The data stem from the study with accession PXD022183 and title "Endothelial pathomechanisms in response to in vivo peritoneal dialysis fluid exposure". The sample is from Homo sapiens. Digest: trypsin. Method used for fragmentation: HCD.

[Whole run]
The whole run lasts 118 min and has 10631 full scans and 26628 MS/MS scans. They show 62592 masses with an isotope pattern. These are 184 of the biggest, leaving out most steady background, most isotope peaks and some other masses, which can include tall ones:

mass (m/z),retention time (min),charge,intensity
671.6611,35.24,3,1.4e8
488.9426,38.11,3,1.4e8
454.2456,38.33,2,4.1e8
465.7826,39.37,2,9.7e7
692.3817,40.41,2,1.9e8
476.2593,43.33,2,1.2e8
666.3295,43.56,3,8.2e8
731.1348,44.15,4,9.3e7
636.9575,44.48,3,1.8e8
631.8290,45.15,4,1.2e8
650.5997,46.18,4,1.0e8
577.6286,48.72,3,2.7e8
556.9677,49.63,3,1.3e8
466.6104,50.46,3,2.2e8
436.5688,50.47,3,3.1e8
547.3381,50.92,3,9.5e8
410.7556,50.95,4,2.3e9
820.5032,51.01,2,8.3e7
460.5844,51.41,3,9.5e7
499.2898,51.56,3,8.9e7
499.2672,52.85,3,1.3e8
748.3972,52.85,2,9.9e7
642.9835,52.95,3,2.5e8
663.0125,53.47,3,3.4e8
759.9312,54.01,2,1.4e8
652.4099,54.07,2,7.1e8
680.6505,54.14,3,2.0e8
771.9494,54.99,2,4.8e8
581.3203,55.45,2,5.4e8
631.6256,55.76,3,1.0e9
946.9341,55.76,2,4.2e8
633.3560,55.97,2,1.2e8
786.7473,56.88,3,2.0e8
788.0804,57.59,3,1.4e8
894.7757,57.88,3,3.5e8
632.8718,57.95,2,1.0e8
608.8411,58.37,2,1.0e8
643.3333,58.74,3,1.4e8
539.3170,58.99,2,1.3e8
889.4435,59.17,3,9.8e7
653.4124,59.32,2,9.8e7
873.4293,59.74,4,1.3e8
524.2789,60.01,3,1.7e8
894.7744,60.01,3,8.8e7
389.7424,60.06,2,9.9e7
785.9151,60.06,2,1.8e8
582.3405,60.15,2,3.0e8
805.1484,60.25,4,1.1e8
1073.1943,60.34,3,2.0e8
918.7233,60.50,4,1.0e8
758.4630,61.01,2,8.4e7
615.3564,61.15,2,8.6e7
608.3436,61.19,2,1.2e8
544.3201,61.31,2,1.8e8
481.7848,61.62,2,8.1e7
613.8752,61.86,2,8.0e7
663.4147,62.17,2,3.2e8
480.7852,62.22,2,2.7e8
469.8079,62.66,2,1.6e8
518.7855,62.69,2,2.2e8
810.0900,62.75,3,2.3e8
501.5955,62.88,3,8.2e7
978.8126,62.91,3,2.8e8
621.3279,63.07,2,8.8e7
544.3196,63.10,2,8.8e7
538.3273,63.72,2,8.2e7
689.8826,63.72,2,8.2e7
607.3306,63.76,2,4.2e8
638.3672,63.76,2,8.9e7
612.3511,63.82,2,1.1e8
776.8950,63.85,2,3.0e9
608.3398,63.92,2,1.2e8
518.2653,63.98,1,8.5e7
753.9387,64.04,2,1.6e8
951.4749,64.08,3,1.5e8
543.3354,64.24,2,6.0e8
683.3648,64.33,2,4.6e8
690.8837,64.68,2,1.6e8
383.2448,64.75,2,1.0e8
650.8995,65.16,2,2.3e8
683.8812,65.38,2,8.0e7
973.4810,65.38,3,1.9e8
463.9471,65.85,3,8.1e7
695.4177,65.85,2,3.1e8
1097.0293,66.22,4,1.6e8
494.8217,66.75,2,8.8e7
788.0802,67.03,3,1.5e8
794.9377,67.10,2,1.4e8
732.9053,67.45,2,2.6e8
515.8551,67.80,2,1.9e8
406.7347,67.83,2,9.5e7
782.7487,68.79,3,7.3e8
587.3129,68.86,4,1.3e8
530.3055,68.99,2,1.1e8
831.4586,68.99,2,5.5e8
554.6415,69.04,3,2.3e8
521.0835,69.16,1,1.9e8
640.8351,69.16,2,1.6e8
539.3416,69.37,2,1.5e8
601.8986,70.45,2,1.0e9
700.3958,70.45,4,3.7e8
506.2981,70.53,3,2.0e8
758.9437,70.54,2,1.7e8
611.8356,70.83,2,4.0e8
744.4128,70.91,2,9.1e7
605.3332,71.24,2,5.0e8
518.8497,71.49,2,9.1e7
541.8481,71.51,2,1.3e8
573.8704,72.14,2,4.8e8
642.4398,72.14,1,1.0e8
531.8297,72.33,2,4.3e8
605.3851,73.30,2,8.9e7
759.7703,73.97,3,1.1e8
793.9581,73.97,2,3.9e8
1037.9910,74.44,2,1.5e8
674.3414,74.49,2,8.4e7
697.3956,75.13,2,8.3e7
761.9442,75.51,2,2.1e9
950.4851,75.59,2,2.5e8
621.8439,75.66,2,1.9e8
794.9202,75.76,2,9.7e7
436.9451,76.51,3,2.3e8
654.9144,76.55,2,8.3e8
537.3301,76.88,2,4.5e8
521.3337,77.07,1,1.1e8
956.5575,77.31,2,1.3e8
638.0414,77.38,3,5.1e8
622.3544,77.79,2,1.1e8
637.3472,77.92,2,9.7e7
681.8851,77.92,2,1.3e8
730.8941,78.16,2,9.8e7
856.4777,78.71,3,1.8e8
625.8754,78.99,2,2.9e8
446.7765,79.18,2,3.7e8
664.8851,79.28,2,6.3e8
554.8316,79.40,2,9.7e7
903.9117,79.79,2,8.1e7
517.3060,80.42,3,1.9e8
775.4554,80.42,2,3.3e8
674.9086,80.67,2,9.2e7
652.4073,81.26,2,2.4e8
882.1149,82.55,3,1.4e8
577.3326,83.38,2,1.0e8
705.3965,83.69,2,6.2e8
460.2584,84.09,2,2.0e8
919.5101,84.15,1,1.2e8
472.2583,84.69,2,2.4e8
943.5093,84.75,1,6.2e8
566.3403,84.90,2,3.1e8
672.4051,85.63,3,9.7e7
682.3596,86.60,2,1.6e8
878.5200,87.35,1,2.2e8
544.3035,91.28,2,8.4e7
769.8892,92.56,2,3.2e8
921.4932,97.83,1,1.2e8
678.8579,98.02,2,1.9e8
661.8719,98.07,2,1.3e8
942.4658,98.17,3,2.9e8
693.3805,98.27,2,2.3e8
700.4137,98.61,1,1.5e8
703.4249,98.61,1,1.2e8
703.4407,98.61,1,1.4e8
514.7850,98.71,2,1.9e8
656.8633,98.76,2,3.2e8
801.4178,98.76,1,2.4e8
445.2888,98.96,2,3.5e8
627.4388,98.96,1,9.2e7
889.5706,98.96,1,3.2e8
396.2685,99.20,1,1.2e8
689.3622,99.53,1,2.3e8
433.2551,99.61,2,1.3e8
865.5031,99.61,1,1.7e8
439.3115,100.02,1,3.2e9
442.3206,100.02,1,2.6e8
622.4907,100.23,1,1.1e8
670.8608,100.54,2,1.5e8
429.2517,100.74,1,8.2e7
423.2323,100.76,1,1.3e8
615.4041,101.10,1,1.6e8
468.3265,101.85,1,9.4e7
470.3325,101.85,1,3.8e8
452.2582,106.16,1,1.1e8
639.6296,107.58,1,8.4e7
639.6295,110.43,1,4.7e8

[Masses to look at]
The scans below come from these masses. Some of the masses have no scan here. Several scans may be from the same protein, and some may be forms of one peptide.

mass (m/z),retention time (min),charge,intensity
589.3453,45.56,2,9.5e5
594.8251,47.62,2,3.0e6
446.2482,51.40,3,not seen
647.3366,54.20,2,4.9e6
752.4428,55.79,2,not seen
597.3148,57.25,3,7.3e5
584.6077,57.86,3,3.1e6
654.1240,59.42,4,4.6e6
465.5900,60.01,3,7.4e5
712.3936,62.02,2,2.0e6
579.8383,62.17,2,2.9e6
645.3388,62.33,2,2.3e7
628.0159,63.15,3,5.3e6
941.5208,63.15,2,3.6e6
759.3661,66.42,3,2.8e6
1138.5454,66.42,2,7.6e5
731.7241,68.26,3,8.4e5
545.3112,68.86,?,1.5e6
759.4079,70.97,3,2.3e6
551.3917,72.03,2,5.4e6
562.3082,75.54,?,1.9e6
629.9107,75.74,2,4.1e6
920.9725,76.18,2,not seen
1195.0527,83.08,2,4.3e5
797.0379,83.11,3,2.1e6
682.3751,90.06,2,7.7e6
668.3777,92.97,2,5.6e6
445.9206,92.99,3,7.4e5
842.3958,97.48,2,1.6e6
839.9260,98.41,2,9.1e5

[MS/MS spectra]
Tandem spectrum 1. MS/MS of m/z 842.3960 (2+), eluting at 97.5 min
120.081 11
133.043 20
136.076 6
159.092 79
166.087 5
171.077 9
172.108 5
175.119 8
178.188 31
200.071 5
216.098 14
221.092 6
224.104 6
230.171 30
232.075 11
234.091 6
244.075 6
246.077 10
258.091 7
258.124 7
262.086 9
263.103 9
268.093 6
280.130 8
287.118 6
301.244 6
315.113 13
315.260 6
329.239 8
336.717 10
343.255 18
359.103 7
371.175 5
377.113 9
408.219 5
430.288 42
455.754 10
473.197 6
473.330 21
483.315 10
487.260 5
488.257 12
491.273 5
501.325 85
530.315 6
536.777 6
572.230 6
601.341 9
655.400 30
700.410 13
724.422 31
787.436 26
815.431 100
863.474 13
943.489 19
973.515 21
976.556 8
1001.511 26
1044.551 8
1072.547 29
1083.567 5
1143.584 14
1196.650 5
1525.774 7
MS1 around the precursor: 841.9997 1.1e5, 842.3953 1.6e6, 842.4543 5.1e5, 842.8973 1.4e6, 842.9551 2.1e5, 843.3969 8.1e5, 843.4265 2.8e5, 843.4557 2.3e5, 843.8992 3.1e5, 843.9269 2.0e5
Shortlist:
* (+229.16)-LSAPGC(+57.02)WAAC(+57.02)TNF: high
Protein: Proteolipid protein 2 (PLP2, Q04941)
Annotated peaks: {"immonium F": 120.08, "immonium C(cam)": 133.04, "immonium W": 159.09, "y1": 166.09, "internal TN": 216.10, "whole tag": 230.17, "internal AC(+57.02)": 232.08, "internal C(+57.02)T-28": 234.09, "internal C(+57.02)T-18": 244.08, "internal WA": 258.12, "internal C(+57.02)T": 262.09, "y2-17": 263.10, "y2": 280.13, "internal PGC(+57.02)": 315.11, "a1": 315.26, "b1": 343.26, "b2": 430.29, "a3": 473.33, "b3-18": 483.32, "b3": 501.33, "internal PGC(+57.02)WA": 572.23, "b5": 655.40, "a6": 787.44, "b6": 815.43, "a7": 973.52, "b7": 1001.51, "a8": 1044.55, "b8": 1072.55, "b9": 1143.58}

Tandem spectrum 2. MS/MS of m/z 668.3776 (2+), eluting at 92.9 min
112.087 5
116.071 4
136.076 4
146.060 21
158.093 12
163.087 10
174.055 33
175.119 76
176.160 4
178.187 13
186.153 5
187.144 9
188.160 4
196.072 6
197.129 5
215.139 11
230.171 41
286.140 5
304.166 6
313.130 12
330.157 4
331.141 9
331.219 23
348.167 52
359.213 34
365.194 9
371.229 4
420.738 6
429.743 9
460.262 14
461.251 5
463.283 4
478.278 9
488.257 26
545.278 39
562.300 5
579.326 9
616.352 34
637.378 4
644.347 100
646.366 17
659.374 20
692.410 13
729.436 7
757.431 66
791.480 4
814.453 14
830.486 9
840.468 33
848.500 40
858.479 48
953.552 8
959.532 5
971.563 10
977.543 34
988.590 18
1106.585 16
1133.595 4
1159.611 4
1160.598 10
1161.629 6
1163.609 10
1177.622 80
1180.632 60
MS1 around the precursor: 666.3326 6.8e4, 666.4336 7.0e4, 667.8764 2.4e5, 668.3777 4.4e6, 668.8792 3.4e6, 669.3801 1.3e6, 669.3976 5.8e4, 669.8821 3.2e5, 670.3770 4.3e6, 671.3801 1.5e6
Shortlist:
* (+229.16)-EEGVLTLW(+3.99)R: fairly high
Protein: Mitochondrial 2-oxoglutarate/malate carrier protein (SLC25A11, Q02978)
Annotated peaks: {"immonium R-17": 112.09, "y1-17": 158.09, "y1": 175.12, "internal LT-28": 187.14, "internal LT-18": 197.13, "internal LT": 215.14, "whole tag": 230.17, "internal EGV": 286.14, "internal LW(+3.99)": 304.17, "a1": 331.22, "y2-17": 348.17, "b1": 359.21, "y2": 365.19, "internal GVLT": 371.23, "a2": 460.26, "y3-17": 461.25, "y3": 478.28, "b2": 488.26, "b3": 545.28, "y4-17": 562.30, "y4": 579.33, "a4": 616.35, "b4": 644.35, "prec-18(2+)": 659.37, "y5": 692.41, "a5": 729.44, "b5": 757.43, "y6": 791.48, "y7-18": 830.49, "b6-18": 840.47, "y7": 848.50, "b6": 858.48, "b7-18": 953.55, "y8-18": 959.53, "b7": 971.56, "y8": 977.54, "b8": 1161.63}

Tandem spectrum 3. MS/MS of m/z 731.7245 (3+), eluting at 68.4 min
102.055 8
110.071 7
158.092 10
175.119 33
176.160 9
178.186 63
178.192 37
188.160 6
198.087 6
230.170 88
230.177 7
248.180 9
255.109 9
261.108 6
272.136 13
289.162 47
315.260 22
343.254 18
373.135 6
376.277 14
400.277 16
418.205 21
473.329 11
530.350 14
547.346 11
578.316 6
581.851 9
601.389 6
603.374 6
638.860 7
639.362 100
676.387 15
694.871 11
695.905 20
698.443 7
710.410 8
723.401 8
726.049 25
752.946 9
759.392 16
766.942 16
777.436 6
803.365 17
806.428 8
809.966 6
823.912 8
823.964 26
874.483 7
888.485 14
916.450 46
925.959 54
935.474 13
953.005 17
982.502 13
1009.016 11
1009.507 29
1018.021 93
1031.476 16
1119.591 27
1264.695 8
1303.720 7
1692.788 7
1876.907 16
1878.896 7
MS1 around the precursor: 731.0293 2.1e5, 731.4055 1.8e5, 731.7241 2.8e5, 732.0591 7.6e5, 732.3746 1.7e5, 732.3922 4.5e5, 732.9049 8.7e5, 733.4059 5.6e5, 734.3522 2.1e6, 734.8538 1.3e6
Shortlist:
* (+229.16)-IGFEEK(+229.16)DIAANEENR: high
Protein: Adapter SH3BGRL (SH3BGRL, O75368)
Annotated peaks: {"immonium E": 102.06, "y1-17": 158.09, "y1": 175.12, "whole tag": 230.17, "y2-17": 272.14, "y2": 289.16, "a1": 315.26, "b1": 343.25, "internal NEE": 373.14, "b2": 400.28, "y3": 418.21, "b3": 547.35, "b6(2+)": 581.85, "b7(2+)": 639.36, "b4": 676.39, "y10(2+)": 694.87, "b8(2+)": 695.91, "prec-17(3+)": 726.05, "y11(2+)": 759.39, "b10(2+)": 766.94, "y7": 803.37, "y12(2+)": 823.91, "b11(2+)": 823.96, "b12(2+)": 888.49, "y8": 916.45, "y14(2+)": 925.96, "b13(2+)": 953.01, "y9": 1031.48}

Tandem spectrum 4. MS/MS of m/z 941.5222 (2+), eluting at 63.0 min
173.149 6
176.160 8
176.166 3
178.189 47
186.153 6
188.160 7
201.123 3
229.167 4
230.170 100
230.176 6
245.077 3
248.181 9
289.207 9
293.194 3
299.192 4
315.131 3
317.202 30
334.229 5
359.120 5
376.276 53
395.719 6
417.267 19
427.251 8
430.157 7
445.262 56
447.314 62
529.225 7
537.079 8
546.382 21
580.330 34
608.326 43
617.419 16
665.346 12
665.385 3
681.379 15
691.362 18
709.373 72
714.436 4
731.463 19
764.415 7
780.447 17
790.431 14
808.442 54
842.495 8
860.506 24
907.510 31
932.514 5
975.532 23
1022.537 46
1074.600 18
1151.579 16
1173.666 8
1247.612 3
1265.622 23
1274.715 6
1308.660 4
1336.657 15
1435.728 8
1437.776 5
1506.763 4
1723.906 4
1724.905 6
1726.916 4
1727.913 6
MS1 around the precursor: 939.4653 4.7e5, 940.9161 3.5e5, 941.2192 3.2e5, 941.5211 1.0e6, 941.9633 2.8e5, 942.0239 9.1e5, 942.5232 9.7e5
Shortlist:
* (+229.16)-SQYTVVDENAVAK(+229.16): high
Protein: All-trans-retinol dehydrogenase [NAD(+)] ADH1B (ADH1B, P00325) (or a close relative)
Annotated peaks: {"internal TV": 201.12, "whole tag": 230.17, "internal DE": 245.08, "a1": 289.21, "internal ENA": 315.13, "b1": 317.20, "internal DEN": 359.12, "y1": 376.28, "a2": 417.27, "b2-18": 427.25, "internal DENA": 430.16, "b2": 445.26, "y2": 447.31, "y3": 546.38, "a3": 580.33, "b3": 608.33, "y4": 617.42, "a4": 681.38, "b4-18": 691.36, "b4": 709.37, "y5-17": 714.44, "y5": 731.46, "a5": 780.45, "b5-18": 790.43, "b5": 808.44, "y6-18": 842.50, "y6": 860.51, "b6": 907.51, "prec-18(2+)": 932.51, "y7": 975.53, "b7": 1022.54, "y8": 1074.60, "b8": 1151.58, "y9": 1173.67, "b9-18": 1247.61, "b9": 1265.62, "y10": 1274.72, "a10": 1308.66, "b10": 1336.66, "b11": 1435.73, "y11": 1437.78, "b12": 1506.76}

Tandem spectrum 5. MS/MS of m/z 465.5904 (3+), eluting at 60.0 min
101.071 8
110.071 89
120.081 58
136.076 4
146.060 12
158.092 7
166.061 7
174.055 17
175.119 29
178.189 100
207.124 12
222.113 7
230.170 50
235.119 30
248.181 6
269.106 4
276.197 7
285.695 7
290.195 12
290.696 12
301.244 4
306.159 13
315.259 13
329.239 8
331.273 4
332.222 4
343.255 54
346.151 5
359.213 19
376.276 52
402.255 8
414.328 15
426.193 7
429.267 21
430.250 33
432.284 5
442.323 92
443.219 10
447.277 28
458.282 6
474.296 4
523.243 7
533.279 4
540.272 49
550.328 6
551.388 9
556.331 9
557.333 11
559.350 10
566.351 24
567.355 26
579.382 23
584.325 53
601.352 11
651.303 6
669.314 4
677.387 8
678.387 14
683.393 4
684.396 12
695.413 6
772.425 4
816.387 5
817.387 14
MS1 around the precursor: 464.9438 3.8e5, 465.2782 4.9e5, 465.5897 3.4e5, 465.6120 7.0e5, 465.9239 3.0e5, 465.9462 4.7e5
Shortlist:
* (+229.16)-LVHFEPHMR: high
Protein: Mitochondrial amidoxime-reducing component 1 (MTARC1, Q5VT66)
Annotated peaks: {"immonium H": 110.07, "immonium F": 120.08, "y1-17": 158.09, "y1": 175.12, "internal PH-28": 207.12, "y3(2+)": 222.11, "whole tag": 230.17, "internal PH": 235.12, "internal HM": 269.11, "b3(2+)": 290.20, "y2": 306.16, "a1": 315.26, "b1": 343.26, "a2": 414.33, "y3-17": 426.19, "b2": 442.32, "y3": 443.22, "y4-17": 523.24, "y4": 540.27, "a3": 551.39, "b3": 579.38, "y5-18": 651.30, "y5": 669.31, "y6": 816.39}

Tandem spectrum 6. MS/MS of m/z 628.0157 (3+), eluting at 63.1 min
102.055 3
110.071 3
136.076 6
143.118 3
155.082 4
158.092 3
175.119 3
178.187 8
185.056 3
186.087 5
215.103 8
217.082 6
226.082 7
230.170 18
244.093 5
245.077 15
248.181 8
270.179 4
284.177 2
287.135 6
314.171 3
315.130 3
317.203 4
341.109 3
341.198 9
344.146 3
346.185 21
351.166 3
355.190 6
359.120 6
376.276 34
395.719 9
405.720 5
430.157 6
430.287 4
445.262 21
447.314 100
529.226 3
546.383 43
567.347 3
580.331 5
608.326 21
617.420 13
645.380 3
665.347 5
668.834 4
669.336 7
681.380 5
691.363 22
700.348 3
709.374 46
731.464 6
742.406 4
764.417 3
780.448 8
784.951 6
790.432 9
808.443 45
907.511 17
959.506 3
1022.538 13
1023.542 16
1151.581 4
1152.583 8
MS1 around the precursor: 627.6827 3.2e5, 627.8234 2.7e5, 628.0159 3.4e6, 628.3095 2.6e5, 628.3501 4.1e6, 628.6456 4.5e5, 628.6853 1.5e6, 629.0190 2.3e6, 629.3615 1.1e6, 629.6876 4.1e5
Same neutral mass as scan 4, at another charge and at about the same time. Recurring here: scan 4's b6, b7, b8, y1, y2, y3, y4 and y5.
Shortlist:
* (+229.16)-SQYTVVDENAVAK(+229.16): high
Protein: All-trans-retinol dehydrogenase [NAD(+)] ADH1B (ADH1B, P00325) (or a close relative)
Annotated peaks: {"immonium E": 102.06, "immonium Y": 136.08, "internal NA-28": 158.09, "internal NA": 186.09, "internal VD": 215.10, "internal DE-28": 217.08, "internal EN-18": 226.08, "whole tag": 230.17, "internal EN": 244.09, "internal DE": 245.08, "internal VVD": 314.17, "internal ENA": 315.13, "b1": 317.20, "internal DEN-18": 341.11, "internal VDE": 344.15, "internal DEN": 359.12, "y1": 376.28, "internal DENA": 430.16, "y2-17": 430.29, "b2": 445.26, "y2": 447.31, "y3": 546.38, "a3": 580.33, "b3": 608.33, "y4": 617.42, "a4": 681.38, "b4-18": 691.36, "b4": 709.37, "y5": 731.46, "a5": 780.45, "b5-18": 790.43, "b5": 808.44, "b6": 907.51, "b7": 1022.54, "b7+i": 1023.54, "b8": 1151.58}

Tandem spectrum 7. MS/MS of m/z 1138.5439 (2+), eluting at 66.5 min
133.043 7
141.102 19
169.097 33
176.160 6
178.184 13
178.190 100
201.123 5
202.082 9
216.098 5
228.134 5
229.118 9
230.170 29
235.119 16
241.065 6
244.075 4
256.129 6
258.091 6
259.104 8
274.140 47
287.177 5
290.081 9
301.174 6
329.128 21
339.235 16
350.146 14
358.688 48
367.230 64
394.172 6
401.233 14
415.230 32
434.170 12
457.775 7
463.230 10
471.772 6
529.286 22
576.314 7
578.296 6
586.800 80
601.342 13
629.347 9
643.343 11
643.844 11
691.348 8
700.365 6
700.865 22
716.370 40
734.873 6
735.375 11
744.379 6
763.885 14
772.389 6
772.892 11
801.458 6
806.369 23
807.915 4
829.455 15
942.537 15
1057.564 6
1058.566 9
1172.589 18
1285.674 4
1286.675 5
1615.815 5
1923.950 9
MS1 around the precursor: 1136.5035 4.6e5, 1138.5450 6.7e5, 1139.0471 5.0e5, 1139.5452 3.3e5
Shortlist:
* (+229.16)-HPHDIIDDINSGAVEC(+57.02)PAS: high
Protein: Large ribosomal subunit protein uL11 (RPL12, P30050)
Annotated peaks: {"immonium C(cam)": 133.04, "internal SGA": 216.10, "internal GAV": 228.13, "whole tag": 230.17, "y3-18": 256.13, "internal NSG": 259.10, "y3": 274.14, "internal C(+57.02)PA": 329.13, "a1": 339.24, "internal PHD": 350.15, "b1": 367.23, "y4": 434.17, "internal PHDI": 463.23, "internal PHDII": 576.31, "b3": 601.34, "b9(2+)": 643.34, "b9(2+)+i": 643.84, "b10(2+)": 700.37, "b4": 716.37, "b11-18(2+)": 734.87, "b12(2+)": 772.39, "a5": 801.46, "b13(2+)": 807.92, "b5": 829.46, "b6": 942.54, "b7": 1057.56, "b7+i": 1058.57, "b8": 1172.59, "b9": 1285.67, "b9+i": 1286.68}

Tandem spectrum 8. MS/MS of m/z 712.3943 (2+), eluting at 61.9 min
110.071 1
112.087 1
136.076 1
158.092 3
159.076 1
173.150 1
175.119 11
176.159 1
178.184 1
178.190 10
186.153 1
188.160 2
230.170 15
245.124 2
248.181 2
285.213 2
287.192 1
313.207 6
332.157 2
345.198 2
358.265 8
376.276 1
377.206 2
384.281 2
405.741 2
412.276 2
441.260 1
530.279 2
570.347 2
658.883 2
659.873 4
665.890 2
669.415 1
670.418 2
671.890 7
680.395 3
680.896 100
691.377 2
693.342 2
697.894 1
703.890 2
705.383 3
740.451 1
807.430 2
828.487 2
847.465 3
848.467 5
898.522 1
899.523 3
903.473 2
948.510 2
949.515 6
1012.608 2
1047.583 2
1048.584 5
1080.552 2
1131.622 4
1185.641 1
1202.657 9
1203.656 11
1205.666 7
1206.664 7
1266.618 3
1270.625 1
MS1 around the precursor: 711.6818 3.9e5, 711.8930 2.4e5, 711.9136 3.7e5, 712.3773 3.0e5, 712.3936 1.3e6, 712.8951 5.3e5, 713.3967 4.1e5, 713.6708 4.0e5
Shortlist:
* (+229.16)-M(+15.99)VTGVASALSSR: fairly high
Protein: Hemoglobin subunit gamma-2 (HBG2, P69892) (or a close relative)
Annotated peaks: {"immonium R-17": 112.09, "y1-17": 158.09, "y1": 175.12, "whole tag": 230.17, "y2-17": 245.12, "y3-17": 332.16, "b1": 377.21, "b2-64": 412.28, "b4-64": 570.35, "b5-64": 669.42, "prec-64(2+)": 680.40, "y7": 691.38, "prec-17(2+)": 703.89, "b6-64": 740.45, "y9": 847.47, "b8-64": 898.52, "y10": 948.51, "y11": 1047.58}

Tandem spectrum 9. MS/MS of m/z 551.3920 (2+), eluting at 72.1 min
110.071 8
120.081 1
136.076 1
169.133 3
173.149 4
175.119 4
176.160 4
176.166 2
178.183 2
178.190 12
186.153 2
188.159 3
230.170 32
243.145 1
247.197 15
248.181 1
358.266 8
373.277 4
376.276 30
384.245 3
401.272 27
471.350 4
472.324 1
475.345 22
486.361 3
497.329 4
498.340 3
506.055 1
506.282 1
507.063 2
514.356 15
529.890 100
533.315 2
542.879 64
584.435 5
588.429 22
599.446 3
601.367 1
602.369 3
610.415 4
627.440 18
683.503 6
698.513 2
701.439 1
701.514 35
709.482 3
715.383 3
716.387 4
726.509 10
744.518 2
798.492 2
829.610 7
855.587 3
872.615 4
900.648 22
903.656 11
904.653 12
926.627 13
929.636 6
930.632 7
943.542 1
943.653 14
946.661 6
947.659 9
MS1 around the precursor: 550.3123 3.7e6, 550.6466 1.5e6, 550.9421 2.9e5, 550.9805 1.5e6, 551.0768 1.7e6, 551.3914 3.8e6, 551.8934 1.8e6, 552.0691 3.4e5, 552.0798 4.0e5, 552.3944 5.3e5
Shortlist: unassigned

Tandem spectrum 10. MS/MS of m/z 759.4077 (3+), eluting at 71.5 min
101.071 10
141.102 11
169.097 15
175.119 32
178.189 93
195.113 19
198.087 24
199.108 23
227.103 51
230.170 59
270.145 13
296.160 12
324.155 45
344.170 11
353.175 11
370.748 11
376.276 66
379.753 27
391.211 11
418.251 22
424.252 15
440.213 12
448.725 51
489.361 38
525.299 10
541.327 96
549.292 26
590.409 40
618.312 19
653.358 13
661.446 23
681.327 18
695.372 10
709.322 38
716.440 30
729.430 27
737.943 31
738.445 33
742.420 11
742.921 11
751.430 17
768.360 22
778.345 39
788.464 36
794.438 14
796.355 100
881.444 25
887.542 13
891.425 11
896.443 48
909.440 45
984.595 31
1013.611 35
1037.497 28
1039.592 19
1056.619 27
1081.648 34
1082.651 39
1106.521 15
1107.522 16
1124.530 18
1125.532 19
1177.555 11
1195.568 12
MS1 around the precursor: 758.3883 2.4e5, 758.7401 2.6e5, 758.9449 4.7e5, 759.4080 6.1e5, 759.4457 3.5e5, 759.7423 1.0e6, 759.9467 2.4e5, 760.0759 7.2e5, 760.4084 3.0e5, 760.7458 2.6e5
Shortlist:
* (+229.16)-TSMC(+57.02)SIQSAPPEPATLK(+229.16): high
Protein: Calpastatin (CAST, P20810)
Annotated peaks: {"immonium Q": 101.07, "internal AP-28": 141.10, "internal AP": 169.10, "internal PP": 195.11, "internal PE-28": 199.11, "internal PE": 227.10, "whole tag": 230.17, "internal PAT": 270.15, "internal PPE": 324.16, "y5-18(2+)": 370.75, "y1": 376.28, "y5(2+)": 379.75, "b2": 418.25, "y2": 489.36, "y8(2+)": 541.33, "b3": 549.29, "y3": 590.41, "y4": 661.45, "a4": 681.33, "b4": 709.32, "a5": 768.36, "b5-18": 778.35, "b5": 796.36, "a6": 881.44, "y6": 887.54, "b6-18": 891.43, "b6": 909.44, "y7": 984.60, "b7": 1037.50, "y8": 1081.65, "y8+i": 1082.65, "b8-18": 1106.52, "b8-18+i": 1107.52, "b8": 1124.53, "b8+i": 1125.53, "b9-18": 1177.56, "b9": 1195.57}

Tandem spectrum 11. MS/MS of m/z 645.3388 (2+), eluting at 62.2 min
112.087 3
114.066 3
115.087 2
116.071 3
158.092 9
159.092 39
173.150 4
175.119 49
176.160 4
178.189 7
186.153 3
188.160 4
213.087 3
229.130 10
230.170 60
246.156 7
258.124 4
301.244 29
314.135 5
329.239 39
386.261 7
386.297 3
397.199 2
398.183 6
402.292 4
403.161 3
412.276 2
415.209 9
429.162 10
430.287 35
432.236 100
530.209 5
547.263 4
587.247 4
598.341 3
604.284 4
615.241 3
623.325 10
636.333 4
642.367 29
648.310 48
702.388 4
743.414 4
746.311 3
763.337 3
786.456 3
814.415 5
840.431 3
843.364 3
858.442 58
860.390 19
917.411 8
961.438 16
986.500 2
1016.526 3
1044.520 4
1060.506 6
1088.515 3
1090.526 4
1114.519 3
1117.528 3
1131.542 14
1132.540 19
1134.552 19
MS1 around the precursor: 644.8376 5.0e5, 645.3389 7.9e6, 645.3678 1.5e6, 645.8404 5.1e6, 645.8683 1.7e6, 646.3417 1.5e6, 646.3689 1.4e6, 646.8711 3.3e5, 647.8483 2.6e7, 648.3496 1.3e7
Shortlist:
* (+229.16)-VTPDTDWAR: high
Protein: ATP-citrate synthase (ACLY, P53396)
Annotated peaks: {"immonium R-17": 112.09, "y1-17": 158.09, "immonium W": 159.09, "y1": 175.12, "internal PD": 213.09, "y2-17": 229.13, "whole tag": 230.17, "y2": 246.16, "internal WA": 258.12, "a1": 301.24, "internal TPD": 314.14, "b1": 329.24, "a2": 402.29, "internal TDW": 403.16, "b2-18": 412.28, "y3-17": 415.21, "internal PDTD": 429.16, "b2": 430.29, "y3": 432.24, "y4": 547.26, "internal PDTDW": 615.24, "prec-18(2+)": 636.33, "b4": 642.37, "y5": 648.31, "b5": 743.41, "y6-17": 746.31, "y6": 763.34, "b6-18": 840.43, "y7-17": 843.36, "b6": 858.44, "y7": 860.39, "y8": 961.44, "a7": 1016.53, "b7": 1044.52}

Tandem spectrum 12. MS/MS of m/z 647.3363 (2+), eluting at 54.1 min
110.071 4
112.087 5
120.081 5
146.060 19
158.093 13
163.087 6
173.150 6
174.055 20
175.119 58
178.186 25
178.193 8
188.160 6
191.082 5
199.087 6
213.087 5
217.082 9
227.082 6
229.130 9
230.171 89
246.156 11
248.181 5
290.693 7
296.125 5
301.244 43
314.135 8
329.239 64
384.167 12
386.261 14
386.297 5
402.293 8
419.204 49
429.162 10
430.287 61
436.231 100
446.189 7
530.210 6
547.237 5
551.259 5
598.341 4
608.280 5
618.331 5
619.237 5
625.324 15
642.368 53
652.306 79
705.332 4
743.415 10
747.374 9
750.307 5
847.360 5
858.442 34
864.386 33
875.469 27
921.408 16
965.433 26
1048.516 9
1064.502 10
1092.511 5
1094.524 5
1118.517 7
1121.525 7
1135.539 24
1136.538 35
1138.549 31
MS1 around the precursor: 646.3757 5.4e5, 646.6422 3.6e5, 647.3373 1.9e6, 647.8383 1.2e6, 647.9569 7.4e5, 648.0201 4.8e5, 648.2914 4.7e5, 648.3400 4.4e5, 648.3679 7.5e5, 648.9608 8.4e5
Relative to scan 11, the neutral mass is about 4.00 Da heavier. Shared peaks include that scan's b1, b2, b4, b5, b6, y1 and y2. Moved by the same mass: that scan's b7 to 1048.52, y3 to 436.23, y4 to 551.26, y5 to 652.31, y7 to 864.39.
Shortlist:
* (+229.16)-VTPDTDW(+3.99)AR: fairly high
Protein: ATP-citrate synthase (ACLY, P53396)
Annotated peaks: {"immonium R-17": 112.09, "y1-17": 158.09, "y1": 175.12, "internal PD": 213.09, "internal DT": 217.08, "y2-17": 229.13, "whole tag": 230.17, "y2": 246.16, "internal TPD-18": 296.13, "a1": 301.24, "internal TPD": 314.14, "b1": 329.24, "y6(2+)": 384.17, "a2": 402.29, "y3-17": 419.20, "internal PDTD": 429.16, "b2": 430.29, "y3": 436.23, "y4": 551.26, "internal PDTDW(+3.99)": 619.24, "b4": 642.37, "y5": 652.31, "b5": 743.42, "y6-17": 750.31, "y7-17": 847.36, "b6": 858.44, "y7": 864.39, "y8": 965.43, "b7": 1048.52}

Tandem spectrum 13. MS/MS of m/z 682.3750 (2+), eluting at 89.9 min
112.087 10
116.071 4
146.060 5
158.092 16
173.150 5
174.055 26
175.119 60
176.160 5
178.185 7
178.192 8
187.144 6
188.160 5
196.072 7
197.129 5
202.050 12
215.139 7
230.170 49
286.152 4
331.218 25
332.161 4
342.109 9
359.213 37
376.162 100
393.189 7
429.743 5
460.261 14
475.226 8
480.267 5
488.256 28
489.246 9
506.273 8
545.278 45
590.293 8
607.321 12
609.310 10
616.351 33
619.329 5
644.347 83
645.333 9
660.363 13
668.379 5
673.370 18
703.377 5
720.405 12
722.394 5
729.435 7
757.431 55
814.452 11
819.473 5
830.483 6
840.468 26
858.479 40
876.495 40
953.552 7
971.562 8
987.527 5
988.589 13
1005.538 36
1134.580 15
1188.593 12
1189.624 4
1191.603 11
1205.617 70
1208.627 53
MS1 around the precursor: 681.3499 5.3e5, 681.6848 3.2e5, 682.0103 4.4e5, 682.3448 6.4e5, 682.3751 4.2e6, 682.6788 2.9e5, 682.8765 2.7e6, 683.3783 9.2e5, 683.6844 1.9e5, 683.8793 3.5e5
Relative to scan 2, this peptide measures about 27.99 Da heavier. Shared peaks include scan 2's b1, b2, b3, b4, b5, b6, b7 and y1. Shifted by that mass: scan 2's b8 to 1189.62, y2 to 393.19, y3 to 506.27, y4 to 607.32, y5 to 720.41.
Shortlist:
* (+229.16)-EEGVLTLW(+31.99)R: fairly high
Protein: Mitochondrial 2-oxoglutarate/malate carrier protein (SLC25A11, Q02978)
Annotated peaks: {"immonium R-17": 112.09, "y1-17": 158.09, "y1": 175.12, "internal LT-28": 187.14, "internal LT-18": 197.13, "internal LT": 215.14, "whole tag": 230.17, "a1": 331.22, "internal LW(+31.99)": 332.16, "b1": 359.21, "y2-17": 376.16, "y2": 393.19, "y7-18(2+)": 429.74, "a2": 460.26, "b2": 488.26, "y3-17": 489.25, "y3": 506.27, "b3": 545.28, "y4-17": 590.29, "y4": 607.32, "a4": 616.35, "b4": 644.35, "prec-18(2+)": 673.37, "y5-17": 703.38, "y5": 720.41, "a5": 729.44, "b5": 757.43, "y6": 819.47, "a6": 830.48, "b6-18": 840.47, "b6": 858.48, "y7": 876.50, "b7-18": 953.55, "b7": 971.56, "y8-18": 987.53, "y8": 1005.54, "b8": 1189.62}

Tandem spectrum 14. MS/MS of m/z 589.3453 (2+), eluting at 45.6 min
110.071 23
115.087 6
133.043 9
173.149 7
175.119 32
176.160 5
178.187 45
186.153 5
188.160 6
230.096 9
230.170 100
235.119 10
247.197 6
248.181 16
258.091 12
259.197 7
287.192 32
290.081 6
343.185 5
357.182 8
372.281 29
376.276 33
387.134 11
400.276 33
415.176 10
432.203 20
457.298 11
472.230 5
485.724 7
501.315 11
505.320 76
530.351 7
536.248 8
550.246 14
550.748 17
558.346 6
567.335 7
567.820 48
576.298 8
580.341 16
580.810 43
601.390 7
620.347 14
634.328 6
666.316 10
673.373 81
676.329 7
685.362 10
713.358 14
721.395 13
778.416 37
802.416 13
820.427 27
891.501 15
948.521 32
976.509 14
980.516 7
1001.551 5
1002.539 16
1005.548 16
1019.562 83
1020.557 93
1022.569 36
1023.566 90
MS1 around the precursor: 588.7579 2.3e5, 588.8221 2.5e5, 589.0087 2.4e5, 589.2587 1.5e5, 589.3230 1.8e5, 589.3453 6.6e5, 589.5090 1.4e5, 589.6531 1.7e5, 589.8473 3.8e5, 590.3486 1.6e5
Shortlist:
* (+229.16)-GIGTDEK(+229.16): high
Protein: Annexin A6 (ANXA6, P08133) (or a close relative)
Annotated peaks: {"whole tag": 230.17, "a1": 259.20, "b1": 287.19, "a2": 372.28, "y1": 376.28, "b2": 400.28, "b3": 457.30, "y2": 505.32, "a4": 530.35, "b4": 558.35, "prec-18(2+)": 580.34, "y3": 620.35, "b5": 673.37, "y4": 721.40, "y5": 778.42, "b6": 802.42, "y6": 891.50}

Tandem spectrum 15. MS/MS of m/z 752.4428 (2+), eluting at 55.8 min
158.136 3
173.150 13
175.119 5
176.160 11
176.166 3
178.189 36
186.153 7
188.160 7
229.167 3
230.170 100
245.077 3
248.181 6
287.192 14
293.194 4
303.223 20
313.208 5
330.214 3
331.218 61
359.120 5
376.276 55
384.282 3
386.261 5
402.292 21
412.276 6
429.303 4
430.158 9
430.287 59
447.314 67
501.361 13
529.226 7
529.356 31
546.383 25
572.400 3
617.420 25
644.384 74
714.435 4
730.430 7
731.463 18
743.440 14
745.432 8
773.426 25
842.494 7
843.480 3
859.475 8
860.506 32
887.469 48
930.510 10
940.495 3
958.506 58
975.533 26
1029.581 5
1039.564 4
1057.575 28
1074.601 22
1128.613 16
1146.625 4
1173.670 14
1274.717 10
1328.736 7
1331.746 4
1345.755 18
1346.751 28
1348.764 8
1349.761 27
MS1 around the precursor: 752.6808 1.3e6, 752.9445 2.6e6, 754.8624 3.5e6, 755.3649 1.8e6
Compared with scan 6, this peptide measures about 378.15 Da lighter. Shared peaks include scan 6's y1, y2, y3, y4 and y5. Shifted by that mass: that scan's b4 to 331.22 (b1 here), b5 to 430.29 (b2 here), b6 to 529.36 (b3 here), b7 to 644.38 (b4 here), b8 to 773.43 (b5 here).
Shortlist:
* (+229.16)-TVVDENAVAK(+229.16): high
Protein: All-trans-retinol dehydrogenase [NAD(+)] ADH1B (ADH1B, P00325) (or a close relative)
Annotated peaks: {"whole tag": 230.17, "internal DE": 245.08, "a1": 303.22, "b1": 331.22, "internal DEN": 359.12, "y1": 376.28, "a2": 402.29, "b2-18": 412.28, "y2-18": 429.30, "internal DENA": 430.16, "b2": 430.29, "y2": 447.31, "a3": 501.36, "b3": 529.36, "y3": 546.38, "y4": 617.42, "b4": 644.38, "y5-17": 714.44, "y5": 731.46, "prec-18(2+)": 743.44, "a5": 745.43, "b5": 773.43, "y6-18": 842.49, "y6-17": 843.48, "a6": 859.48, "y6": 860.51, "b6": 887.47, "a7": 930.51, "b7-18": 940.50, "b7": 958.51, "y7": 975.53, "a8": 1029.58, "b8-18": 1039.56, "b8": 1057.58, "y8": 1074.60, "b9": 1128.61, "y9": 1173.67}

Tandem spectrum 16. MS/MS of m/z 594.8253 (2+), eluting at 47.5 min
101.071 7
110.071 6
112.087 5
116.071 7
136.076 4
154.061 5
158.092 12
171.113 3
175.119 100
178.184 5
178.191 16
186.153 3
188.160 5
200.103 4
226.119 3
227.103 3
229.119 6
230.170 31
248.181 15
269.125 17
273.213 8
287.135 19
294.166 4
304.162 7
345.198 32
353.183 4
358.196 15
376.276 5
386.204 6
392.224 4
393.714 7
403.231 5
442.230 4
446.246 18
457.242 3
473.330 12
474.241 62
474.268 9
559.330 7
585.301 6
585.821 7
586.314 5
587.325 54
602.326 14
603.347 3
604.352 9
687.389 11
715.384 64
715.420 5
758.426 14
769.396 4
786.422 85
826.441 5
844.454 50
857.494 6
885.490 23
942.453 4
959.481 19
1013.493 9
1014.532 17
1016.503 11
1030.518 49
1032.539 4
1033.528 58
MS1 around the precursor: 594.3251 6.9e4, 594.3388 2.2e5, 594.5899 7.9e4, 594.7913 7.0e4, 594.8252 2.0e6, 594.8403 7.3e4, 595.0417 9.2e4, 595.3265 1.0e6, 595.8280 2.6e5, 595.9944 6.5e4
Shortlist:
* (+229.16)-DEIQAVER: high
Protein: Cytoplasmic aconitate hydratase (ACO1, P21399)
Annotated peaks: {"immonium Q": 101.07, "immonium R-17": 112.09, "y1-17": 158.09, "internal AV": 171.11, "y1": 175.12, "internal QA": 200.10, "internal VE": 229.12, "whole tag": 230.17, "y2-17": 287.14, "y2": 304.16, "b1": 345.20, "y3-17": 386.20, "y3": 403.23, "internal EIQA": 442.23, "a2": 446.25, "y4-17": 457.24, "b2": 474.24, "y4": 474.27, "a3": 559.33, "y5-17": 585.30, "prec-18(2+)": 585.82, "prec-17(2+)": 586.31, "b3": 587.33, "y5": 602.33, "a4": 687.39, "b4": 715.38, "a5": 758.43, "b5-17": 769.40, "b5": 786.42, "y7-18": 826.44, "y7": 844.45, "a6": 857.49, "b6": 885.49, "b7": 1014.53}

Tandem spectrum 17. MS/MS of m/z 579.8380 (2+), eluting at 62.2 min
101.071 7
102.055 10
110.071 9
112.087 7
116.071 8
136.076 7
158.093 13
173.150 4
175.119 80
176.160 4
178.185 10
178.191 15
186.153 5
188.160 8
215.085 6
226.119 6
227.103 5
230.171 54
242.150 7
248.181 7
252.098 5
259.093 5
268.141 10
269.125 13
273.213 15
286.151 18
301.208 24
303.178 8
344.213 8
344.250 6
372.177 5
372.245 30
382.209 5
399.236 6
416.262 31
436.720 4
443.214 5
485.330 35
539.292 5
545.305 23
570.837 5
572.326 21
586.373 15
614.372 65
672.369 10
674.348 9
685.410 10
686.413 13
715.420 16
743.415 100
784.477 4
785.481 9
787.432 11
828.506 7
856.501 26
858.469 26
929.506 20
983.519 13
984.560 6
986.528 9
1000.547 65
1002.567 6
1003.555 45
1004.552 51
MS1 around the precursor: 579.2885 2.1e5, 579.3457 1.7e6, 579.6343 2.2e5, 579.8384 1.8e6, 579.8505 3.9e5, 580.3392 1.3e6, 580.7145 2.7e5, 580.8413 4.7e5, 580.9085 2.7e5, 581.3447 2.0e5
Shortlist:
* (+229.16)-AALEELQR: high
Protein: Gamma-tubulin complex component 3 (TUBGCP3, Q96CW5)
Annotated peaks: {"immonium Q": 101.07, "immonium E": 102.06, "immonium R-17": 112.09, "y1-17": 158.09, "y1": 175.12, "whole tag": 230.17, "internal LQ": 242.15, "internal EE": 259.09, "a1": 273.21, "y2-17": 286.15, "b1": 301.21, "y2": 303.18, "a2": 344.25, "internal LEE": 372.18, "b2": 372.25, "y3-17": 399.24, "y3": 416.26, "internal ALEE": 443.21, "b3": 485.33, "y4": 545.31, "prec-18(2+)": 570.84, "b4": 614.37, "y5": 674.35, "a5": 715.42, "b5": 743.42, "y6": 787.43, "a6": 828.51, "b6": 856.50, "y7": 858.47, "b7": 984.56}
Looks chimeric with: (+229.16)-NIDLVAQR, 2+, precursor 579.35. Ions: b3 572.33, y5 586.37, b4 685.41, b5 784.48

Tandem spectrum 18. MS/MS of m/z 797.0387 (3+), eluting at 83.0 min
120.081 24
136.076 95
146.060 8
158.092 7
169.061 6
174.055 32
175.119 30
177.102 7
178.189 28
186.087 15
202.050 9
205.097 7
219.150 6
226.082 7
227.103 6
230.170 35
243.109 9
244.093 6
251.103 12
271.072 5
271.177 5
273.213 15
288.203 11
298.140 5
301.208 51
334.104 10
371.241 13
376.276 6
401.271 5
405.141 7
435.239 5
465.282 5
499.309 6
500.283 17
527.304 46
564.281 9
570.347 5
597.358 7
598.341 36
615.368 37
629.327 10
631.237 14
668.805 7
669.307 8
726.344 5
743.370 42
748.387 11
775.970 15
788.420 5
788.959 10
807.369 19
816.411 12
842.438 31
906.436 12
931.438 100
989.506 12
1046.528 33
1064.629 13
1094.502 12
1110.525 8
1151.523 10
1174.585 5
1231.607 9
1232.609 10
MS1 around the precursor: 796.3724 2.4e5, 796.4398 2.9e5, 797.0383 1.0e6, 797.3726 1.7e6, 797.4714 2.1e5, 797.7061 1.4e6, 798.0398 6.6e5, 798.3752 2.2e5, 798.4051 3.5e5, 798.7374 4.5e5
Shortlist:
* (+229.16)-APEAW(+31.99)DYGQGFVNEEM(+15.99)IR: fairly high
Protein: NADH-cytochrome b5 reductase 3 (CYB5R3, P00387)
Annotated peaks: {"immonium F": 120.08, "immonium Y": 136.08, "y1-17": 158.09, "y1": 175.12, "internal GF-28": 177.10, "internal GQ": 186.09, "internal GF": 205.10, "internal NE-18": 226.08, "internal PE": 227.10, "whole tag": 230.17, "internal GQG": 243.11, "internal NE": 244.09, "y2-17": 271.18, "a1": 273.21, "y2": 288.20, "internal PEA": 298.14, "b1": 301.21, "internal W(+31.99)D": 334.10, "y3-64": 371.24, "internal AW(+31.99)D": 405.14, "y3": 435.24, "a3": 499.31, "y4-64": 500.28, "b3": 527.30, "y4": 564.28, "a4": 570.35, "b4": 598.34, "y5-64": 629.33, "internal PEAW(+31.99)D": 631.24, "y6-64": 743.37, "a5": 788.42, "y6": 807.37, "b5": 816.41, "y7-64": 842.44, "y7": 906.44, "b6": 931.44, "y8-64": 989.51, "y9-64": 1046.53, "b7": 1094.50, "y9": 1110.53, "b8": 1151.52, "y10-64": 1174.59, "y11-64": 1231.61, "y11-64+i": 1232.61}

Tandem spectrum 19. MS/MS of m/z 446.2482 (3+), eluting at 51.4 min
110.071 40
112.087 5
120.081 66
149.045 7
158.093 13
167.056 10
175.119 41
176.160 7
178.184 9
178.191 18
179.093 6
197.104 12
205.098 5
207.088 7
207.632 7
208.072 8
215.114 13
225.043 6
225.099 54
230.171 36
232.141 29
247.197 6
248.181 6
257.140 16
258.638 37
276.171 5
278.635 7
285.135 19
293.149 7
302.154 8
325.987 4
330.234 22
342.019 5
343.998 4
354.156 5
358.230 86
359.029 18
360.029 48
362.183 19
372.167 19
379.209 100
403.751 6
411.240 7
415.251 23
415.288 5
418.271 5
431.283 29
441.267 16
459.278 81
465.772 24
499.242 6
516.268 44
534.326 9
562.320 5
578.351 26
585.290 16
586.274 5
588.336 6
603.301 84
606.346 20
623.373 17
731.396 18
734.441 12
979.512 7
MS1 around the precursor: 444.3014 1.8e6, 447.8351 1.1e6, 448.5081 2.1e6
Shortlist:
* QTFK(+229.16)SHFGR: high
Protein: Annexin A6 (ANXA6, P08133)
Annotated peaks: {"immonium H": 110.07, "immonium R-17": 112.09, "immonium F": 120.08, "y1-17": 158.09, "y1": 175.12, "internal SH-28": 197.10, "internal FG": 205.10, "internal SH-18": 207.09, "y2-17": 215.11, "internal SH": 225.10, "whole tag": 230.17, "y2": 232.14, "internal HF-28": 257.14, "y4(2+)": 258.64, "internal HF": 285.14, "y5-18(2+)": 293.15, "y5(2+)": 302.15, "internal SHF-18": 354.16, "y3-17": 362.18, "internal SHF": 372.17, "y3": 379.21, "b5(2+)": 411.24, "y4-17": 499.24, "y4": 516.27, "y5-18": 585.29, "y5-17": 586.27, "y5": 603.30, "b4": 734.44}

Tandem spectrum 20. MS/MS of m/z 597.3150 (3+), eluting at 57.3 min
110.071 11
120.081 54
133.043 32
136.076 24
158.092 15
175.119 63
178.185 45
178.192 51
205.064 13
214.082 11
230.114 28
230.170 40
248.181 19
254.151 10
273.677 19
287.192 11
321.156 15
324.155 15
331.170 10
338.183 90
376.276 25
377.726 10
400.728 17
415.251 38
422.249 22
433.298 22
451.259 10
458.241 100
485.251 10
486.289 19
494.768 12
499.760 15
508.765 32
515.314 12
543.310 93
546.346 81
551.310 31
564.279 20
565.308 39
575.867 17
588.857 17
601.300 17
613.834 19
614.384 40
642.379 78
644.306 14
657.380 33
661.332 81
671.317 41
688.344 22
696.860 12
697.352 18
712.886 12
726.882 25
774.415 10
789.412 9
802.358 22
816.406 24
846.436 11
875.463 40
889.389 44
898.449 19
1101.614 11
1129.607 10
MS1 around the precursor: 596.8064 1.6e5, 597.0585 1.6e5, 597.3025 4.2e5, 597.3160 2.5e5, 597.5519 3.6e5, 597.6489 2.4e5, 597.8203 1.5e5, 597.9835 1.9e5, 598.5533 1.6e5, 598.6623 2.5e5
Shortlist:
* (+229.16)-LGERDDTIPPEYR: high
Protein: Calpastatin (CAST, P20810)
Annotated peaks: {"immonium Y": 136.08, "y1-17": 158.09, "y1": 175.12, "whole tag": 230.17, "y2-17": 321.16, "internal PPE": 324.16, "y5(2+)": 331.17, "y2": 338.18, "b5(2+)": 400.73, "b6(2+)": 458.24, "b7-18(2+)": 499.76, "b7(2+)": 508.77, "y4": 564.28, "b8(2+)": 565.31, "b9(2+)": 613.83, "y5-17": 644.31, "y5": 661.33, "b11(2+)": 726.88, "y6": 774.42, "y7": 875.46, "b6-17": 898.45, "a8": 1101.61, "b8": 1129.61}

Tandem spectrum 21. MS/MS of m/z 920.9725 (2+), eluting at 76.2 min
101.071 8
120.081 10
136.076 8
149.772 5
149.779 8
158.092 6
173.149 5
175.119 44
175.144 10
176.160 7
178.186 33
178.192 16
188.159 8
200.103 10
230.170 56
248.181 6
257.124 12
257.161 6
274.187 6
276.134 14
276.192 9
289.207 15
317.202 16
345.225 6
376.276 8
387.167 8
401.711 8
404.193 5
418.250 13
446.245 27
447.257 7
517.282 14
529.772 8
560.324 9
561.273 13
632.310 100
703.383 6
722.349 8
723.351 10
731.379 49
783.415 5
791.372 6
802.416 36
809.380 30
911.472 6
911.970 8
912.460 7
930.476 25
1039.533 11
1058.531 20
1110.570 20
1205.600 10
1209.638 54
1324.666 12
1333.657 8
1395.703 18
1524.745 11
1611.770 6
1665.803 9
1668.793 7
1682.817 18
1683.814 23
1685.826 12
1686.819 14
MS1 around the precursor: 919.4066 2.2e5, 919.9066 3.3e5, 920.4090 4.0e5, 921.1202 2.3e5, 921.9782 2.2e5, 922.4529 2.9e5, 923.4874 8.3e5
Shortlist:
* (+229.16)-SEADVAQQFQYAVR: high
Protein: Gamma-tubulin complex component 3 (TUBGCP3, Q96CW5)
Annotated peaks: {"immonium Q": 101.07, "immonium F": 120.08, "immonium Y": 136.08, "y1-17": 158.09, "y1": 175.12, "internal AQ": 200.10, "whole tag": 230.17, "internal QQ": 257.12, "y2-17": 257.16, "y2": 274.19, "internal QF": 276.13, "a1": 289.21, "b1": 317.20, "y3": 345.23, "internal QQF": 404.19, "a2": 418.25, "b2": 446.25, "b3": 517.28, "b4": 632.31, "a5": 703.38, "b5": 731.38, "y6": 783.42, "b6": 802.42, "y7": 911.47, "prec-18(2+)": 911.97, "prec-17(2+)": 912.46, "b7": 930.48, "y8": 1039.53, "b8": 1058.53, "y9": 1110.57, "b9": 1205.60, "y10": 1209.64, "y11": 1324.67, "b10": 1333.66, "y12": 1395.70, "y13": 1524.75}

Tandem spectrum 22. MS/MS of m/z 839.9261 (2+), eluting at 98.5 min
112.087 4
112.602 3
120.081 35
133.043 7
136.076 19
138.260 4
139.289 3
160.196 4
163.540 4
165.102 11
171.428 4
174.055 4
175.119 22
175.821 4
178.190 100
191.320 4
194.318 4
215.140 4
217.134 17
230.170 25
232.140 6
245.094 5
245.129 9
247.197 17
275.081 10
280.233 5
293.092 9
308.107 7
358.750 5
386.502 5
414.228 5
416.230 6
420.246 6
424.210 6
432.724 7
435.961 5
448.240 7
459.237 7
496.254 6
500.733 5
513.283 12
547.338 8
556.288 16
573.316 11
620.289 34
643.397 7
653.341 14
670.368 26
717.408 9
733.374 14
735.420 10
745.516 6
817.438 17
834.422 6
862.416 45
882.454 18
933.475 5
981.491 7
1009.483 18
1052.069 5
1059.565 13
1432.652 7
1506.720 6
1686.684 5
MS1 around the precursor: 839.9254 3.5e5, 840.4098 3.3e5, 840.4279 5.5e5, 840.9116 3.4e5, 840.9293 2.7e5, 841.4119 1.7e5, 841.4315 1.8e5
Shortlist:
* (+229.16)-W(+31.99)GDIEFPPPFGR: fairly high
Protein: ATP-citrate synthase (ACLY, P53396)
Annotated peaks: {"immonium R-17": 112.09, "immonium F": 120.08, "y1": 175.12, "whole tag": 230.17, "y2": 232.14, "a1": 420.25, "b1": 448.24, "y4-17": 459.24, "internal PPPFG": 496.25, "y5-17": 556.29, "y5": 573.32, "b3": 620.29, "y6-17": 653.34, "y6": 670.37, "b4": 733.37, "y7": 817.44, "a5": 834.42, "b5": 862.42, "a6": 981.49, "b6": 1009.48, "y9": 1059.57}

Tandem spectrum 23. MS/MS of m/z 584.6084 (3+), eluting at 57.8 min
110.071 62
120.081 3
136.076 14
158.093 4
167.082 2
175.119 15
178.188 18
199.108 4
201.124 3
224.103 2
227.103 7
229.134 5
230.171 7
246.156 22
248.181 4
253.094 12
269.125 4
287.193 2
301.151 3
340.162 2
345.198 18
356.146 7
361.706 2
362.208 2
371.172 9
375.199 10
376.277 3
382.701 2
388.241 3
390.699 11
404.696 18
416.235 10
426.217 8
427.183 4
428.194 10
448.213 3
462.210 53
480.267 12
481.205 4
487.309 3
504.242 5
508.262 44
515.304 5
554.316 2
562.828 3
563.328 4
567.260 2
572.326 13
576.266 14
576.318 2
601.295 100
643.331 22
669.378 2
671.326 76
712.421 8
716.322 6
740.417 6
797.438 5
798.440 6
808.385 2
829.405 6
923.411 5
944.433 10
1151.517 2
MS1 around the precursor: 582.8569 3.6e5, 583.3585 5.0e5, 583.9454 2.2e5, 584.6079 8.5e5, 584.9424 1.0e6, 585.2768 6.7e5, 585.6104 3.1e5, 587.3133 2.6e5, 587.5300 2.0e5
Shortlist:
* (+229.16)-DYYHDLDPEEAR: high
Protein: Heat shock 70 kDa protein 12B (HSPA12B, Q96MM6)
Annotated peaks: {"immonium H": 110.07, "immonium Y": 136.08, "y1-17": 158.09, "y1": 175.12, "internal PE-28": 199.11, "internal PE": 227.10, "whole tag": 230.17, "y2": 246.16, "internal HD": 253.09, "y5(2+)": 301.15, "b1": 345.20, "internal PEE": 356.15, "y3": 375.20, "b4(2+)": 404.70, "internal PEEA": 427.18, "b5(2+)": 462.21, "a2": 480.27, "internal HDLD": 481.21, "y4": 504.24, "b2": 508.26, "b7-18(2+)": 567.26, "b7(2+)": 576.27, "y5": 601.30, "a3": 643.33, "b3": 671.33, "y6": 716.32, "b4": 808.39, "y7": 829.41, "b5": 923.41, "y8": 944.43, "b7": 1151.52}

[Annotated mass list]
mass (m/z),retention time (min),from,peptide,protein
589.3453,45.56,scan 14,(+229.16)-GIGTDEK(+229.16),ANXA6 (or a close relative)
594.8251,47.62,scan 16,(+229.16)-DEIQAVER,ACO1
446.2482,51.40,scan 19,QTFK(+229.16)SHFGR,ANXA6
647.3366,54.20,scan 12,(+229.16)-VTPDTDW(+3.99)AR,ACLY
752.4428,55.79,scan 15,(+229.16)-TVVDENAVAK(+229.16),ADH1B (or a close relative)
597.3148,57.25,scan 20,(+229.16)-LGERDDTIPPEYR,CAST
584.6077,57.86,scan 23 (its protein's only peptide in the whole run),(+229.16)-DYYHDLDPEEAR,HSPA12B (rests on one peptide)
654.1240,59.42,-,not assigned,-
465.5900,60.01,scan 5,(+229.16)-LVHFEPHMR,MTARC1
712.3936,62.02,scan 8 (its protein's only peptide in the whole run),(+229.16)-M(+15.99)VTGVASALSSR,HBG2 (or a close relative) (rests on one peptide)
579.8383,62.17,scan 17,(+229.16)-AALEELQR,TUBGCP3
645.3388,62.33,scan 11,(+229.16)-VTPDTDWAR,ACLY
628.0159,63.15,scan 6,(+229.16)-SQYTVVDENAVAK(+229.16),ADH1B (or a close relative)
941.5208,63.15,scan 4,(+229.16)-SQYTVVDENAVAK(+229.16),ADH1B (or a close relative)
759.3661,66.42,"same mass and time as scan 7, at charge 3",(+229.16)-HPHDIIDDINSGAVEC(+57.02)PAS,RPL12
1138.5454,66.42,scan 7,(+229.16)-HPHDIIDDINSGAVEC(+57.02)PAS,RPL12
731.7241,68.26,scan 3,(+229.16)-IGFEEK(+229.16)DIAANEENR,SH3BGRL
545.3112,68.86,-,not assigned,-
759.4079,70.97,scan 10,(+229.16)-TSMC(+57.02)SIQSAPPEPATLK(+229.16),CAST
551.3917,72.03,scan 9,not assigned,-
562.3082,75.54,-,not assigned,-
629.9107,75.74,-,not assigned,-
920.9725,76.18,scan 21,(+229.16)-SEADVAQQFQYAVR,TUBGCP3
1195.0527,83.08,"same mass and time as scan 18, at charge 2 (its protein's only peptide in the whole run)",(+229.16)-APEAW(+31.99)DYGQGFVNEEM(+15.99)IR,CYB5R3 (rests on one peptide)
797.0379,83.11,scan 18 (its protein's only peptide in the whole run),(+229.16)-APEAW(+31.99)DYGQGFVNEEM(+15.99)IR,CYB5R3 (rests on one peptide)
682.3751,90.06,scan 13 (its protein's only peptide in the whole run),(+229.16)-EEGVLTLW(+31.99)R,SLC25A11 (rests on one peptide)
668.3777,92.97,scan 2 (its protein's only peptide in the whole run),(+229.16)-EEGVLTLW(+3.99)R,SLC25A11 (rests on one peptide)
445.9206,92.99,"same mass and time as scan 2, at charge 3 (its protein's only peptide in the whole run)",(+229.16)-EEGVLTLW(+3.99)R,SLC25A11 (rests on one peptide)
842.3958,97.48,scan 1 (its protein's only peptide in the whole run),(+229.16)-LSAPGC(+57.02)WAAC(+57.02)TNF,PLP2 (rests on one peptide)
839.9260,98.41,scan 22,(+229.16)-W(+31.99)GDIEFPPPFGR,ACLY

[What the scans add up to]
- Scans 4, 6 and 15: 2 peptides of All-trans-retinol dehydrogenase [NAD(+)] ADH1B (ADH1B, P00325). These scans cover residues 148-160 of its 375 residues. Each could also come from a close relative.
- Scans 10 and 20: 2 peptides of Calpastatin (CAST, P20810). These scans cover residues 410-426 and 607-619 of its 708 residues.
- Scans 11, 12 and 22: 2 peptides of ATP-citrate synthase (ACLY, P53396). These scans cover residues 34-42 and 233-244 of its 1101 residues.
- Scans 14 and 19: 2 peptides of Annexin A6 (ANXA6, P08133). These scans cover residues 107-113 and 403-411 of its 673 residues. 1 of the peptides could also come from a close relative.
- Scans 17 and 21: 2 peptides of Gamma-tubulin complex component 3 (TUBGCP3, Q96CW5). These scans cover residues 24-37 and 795-802 of its 907 residues.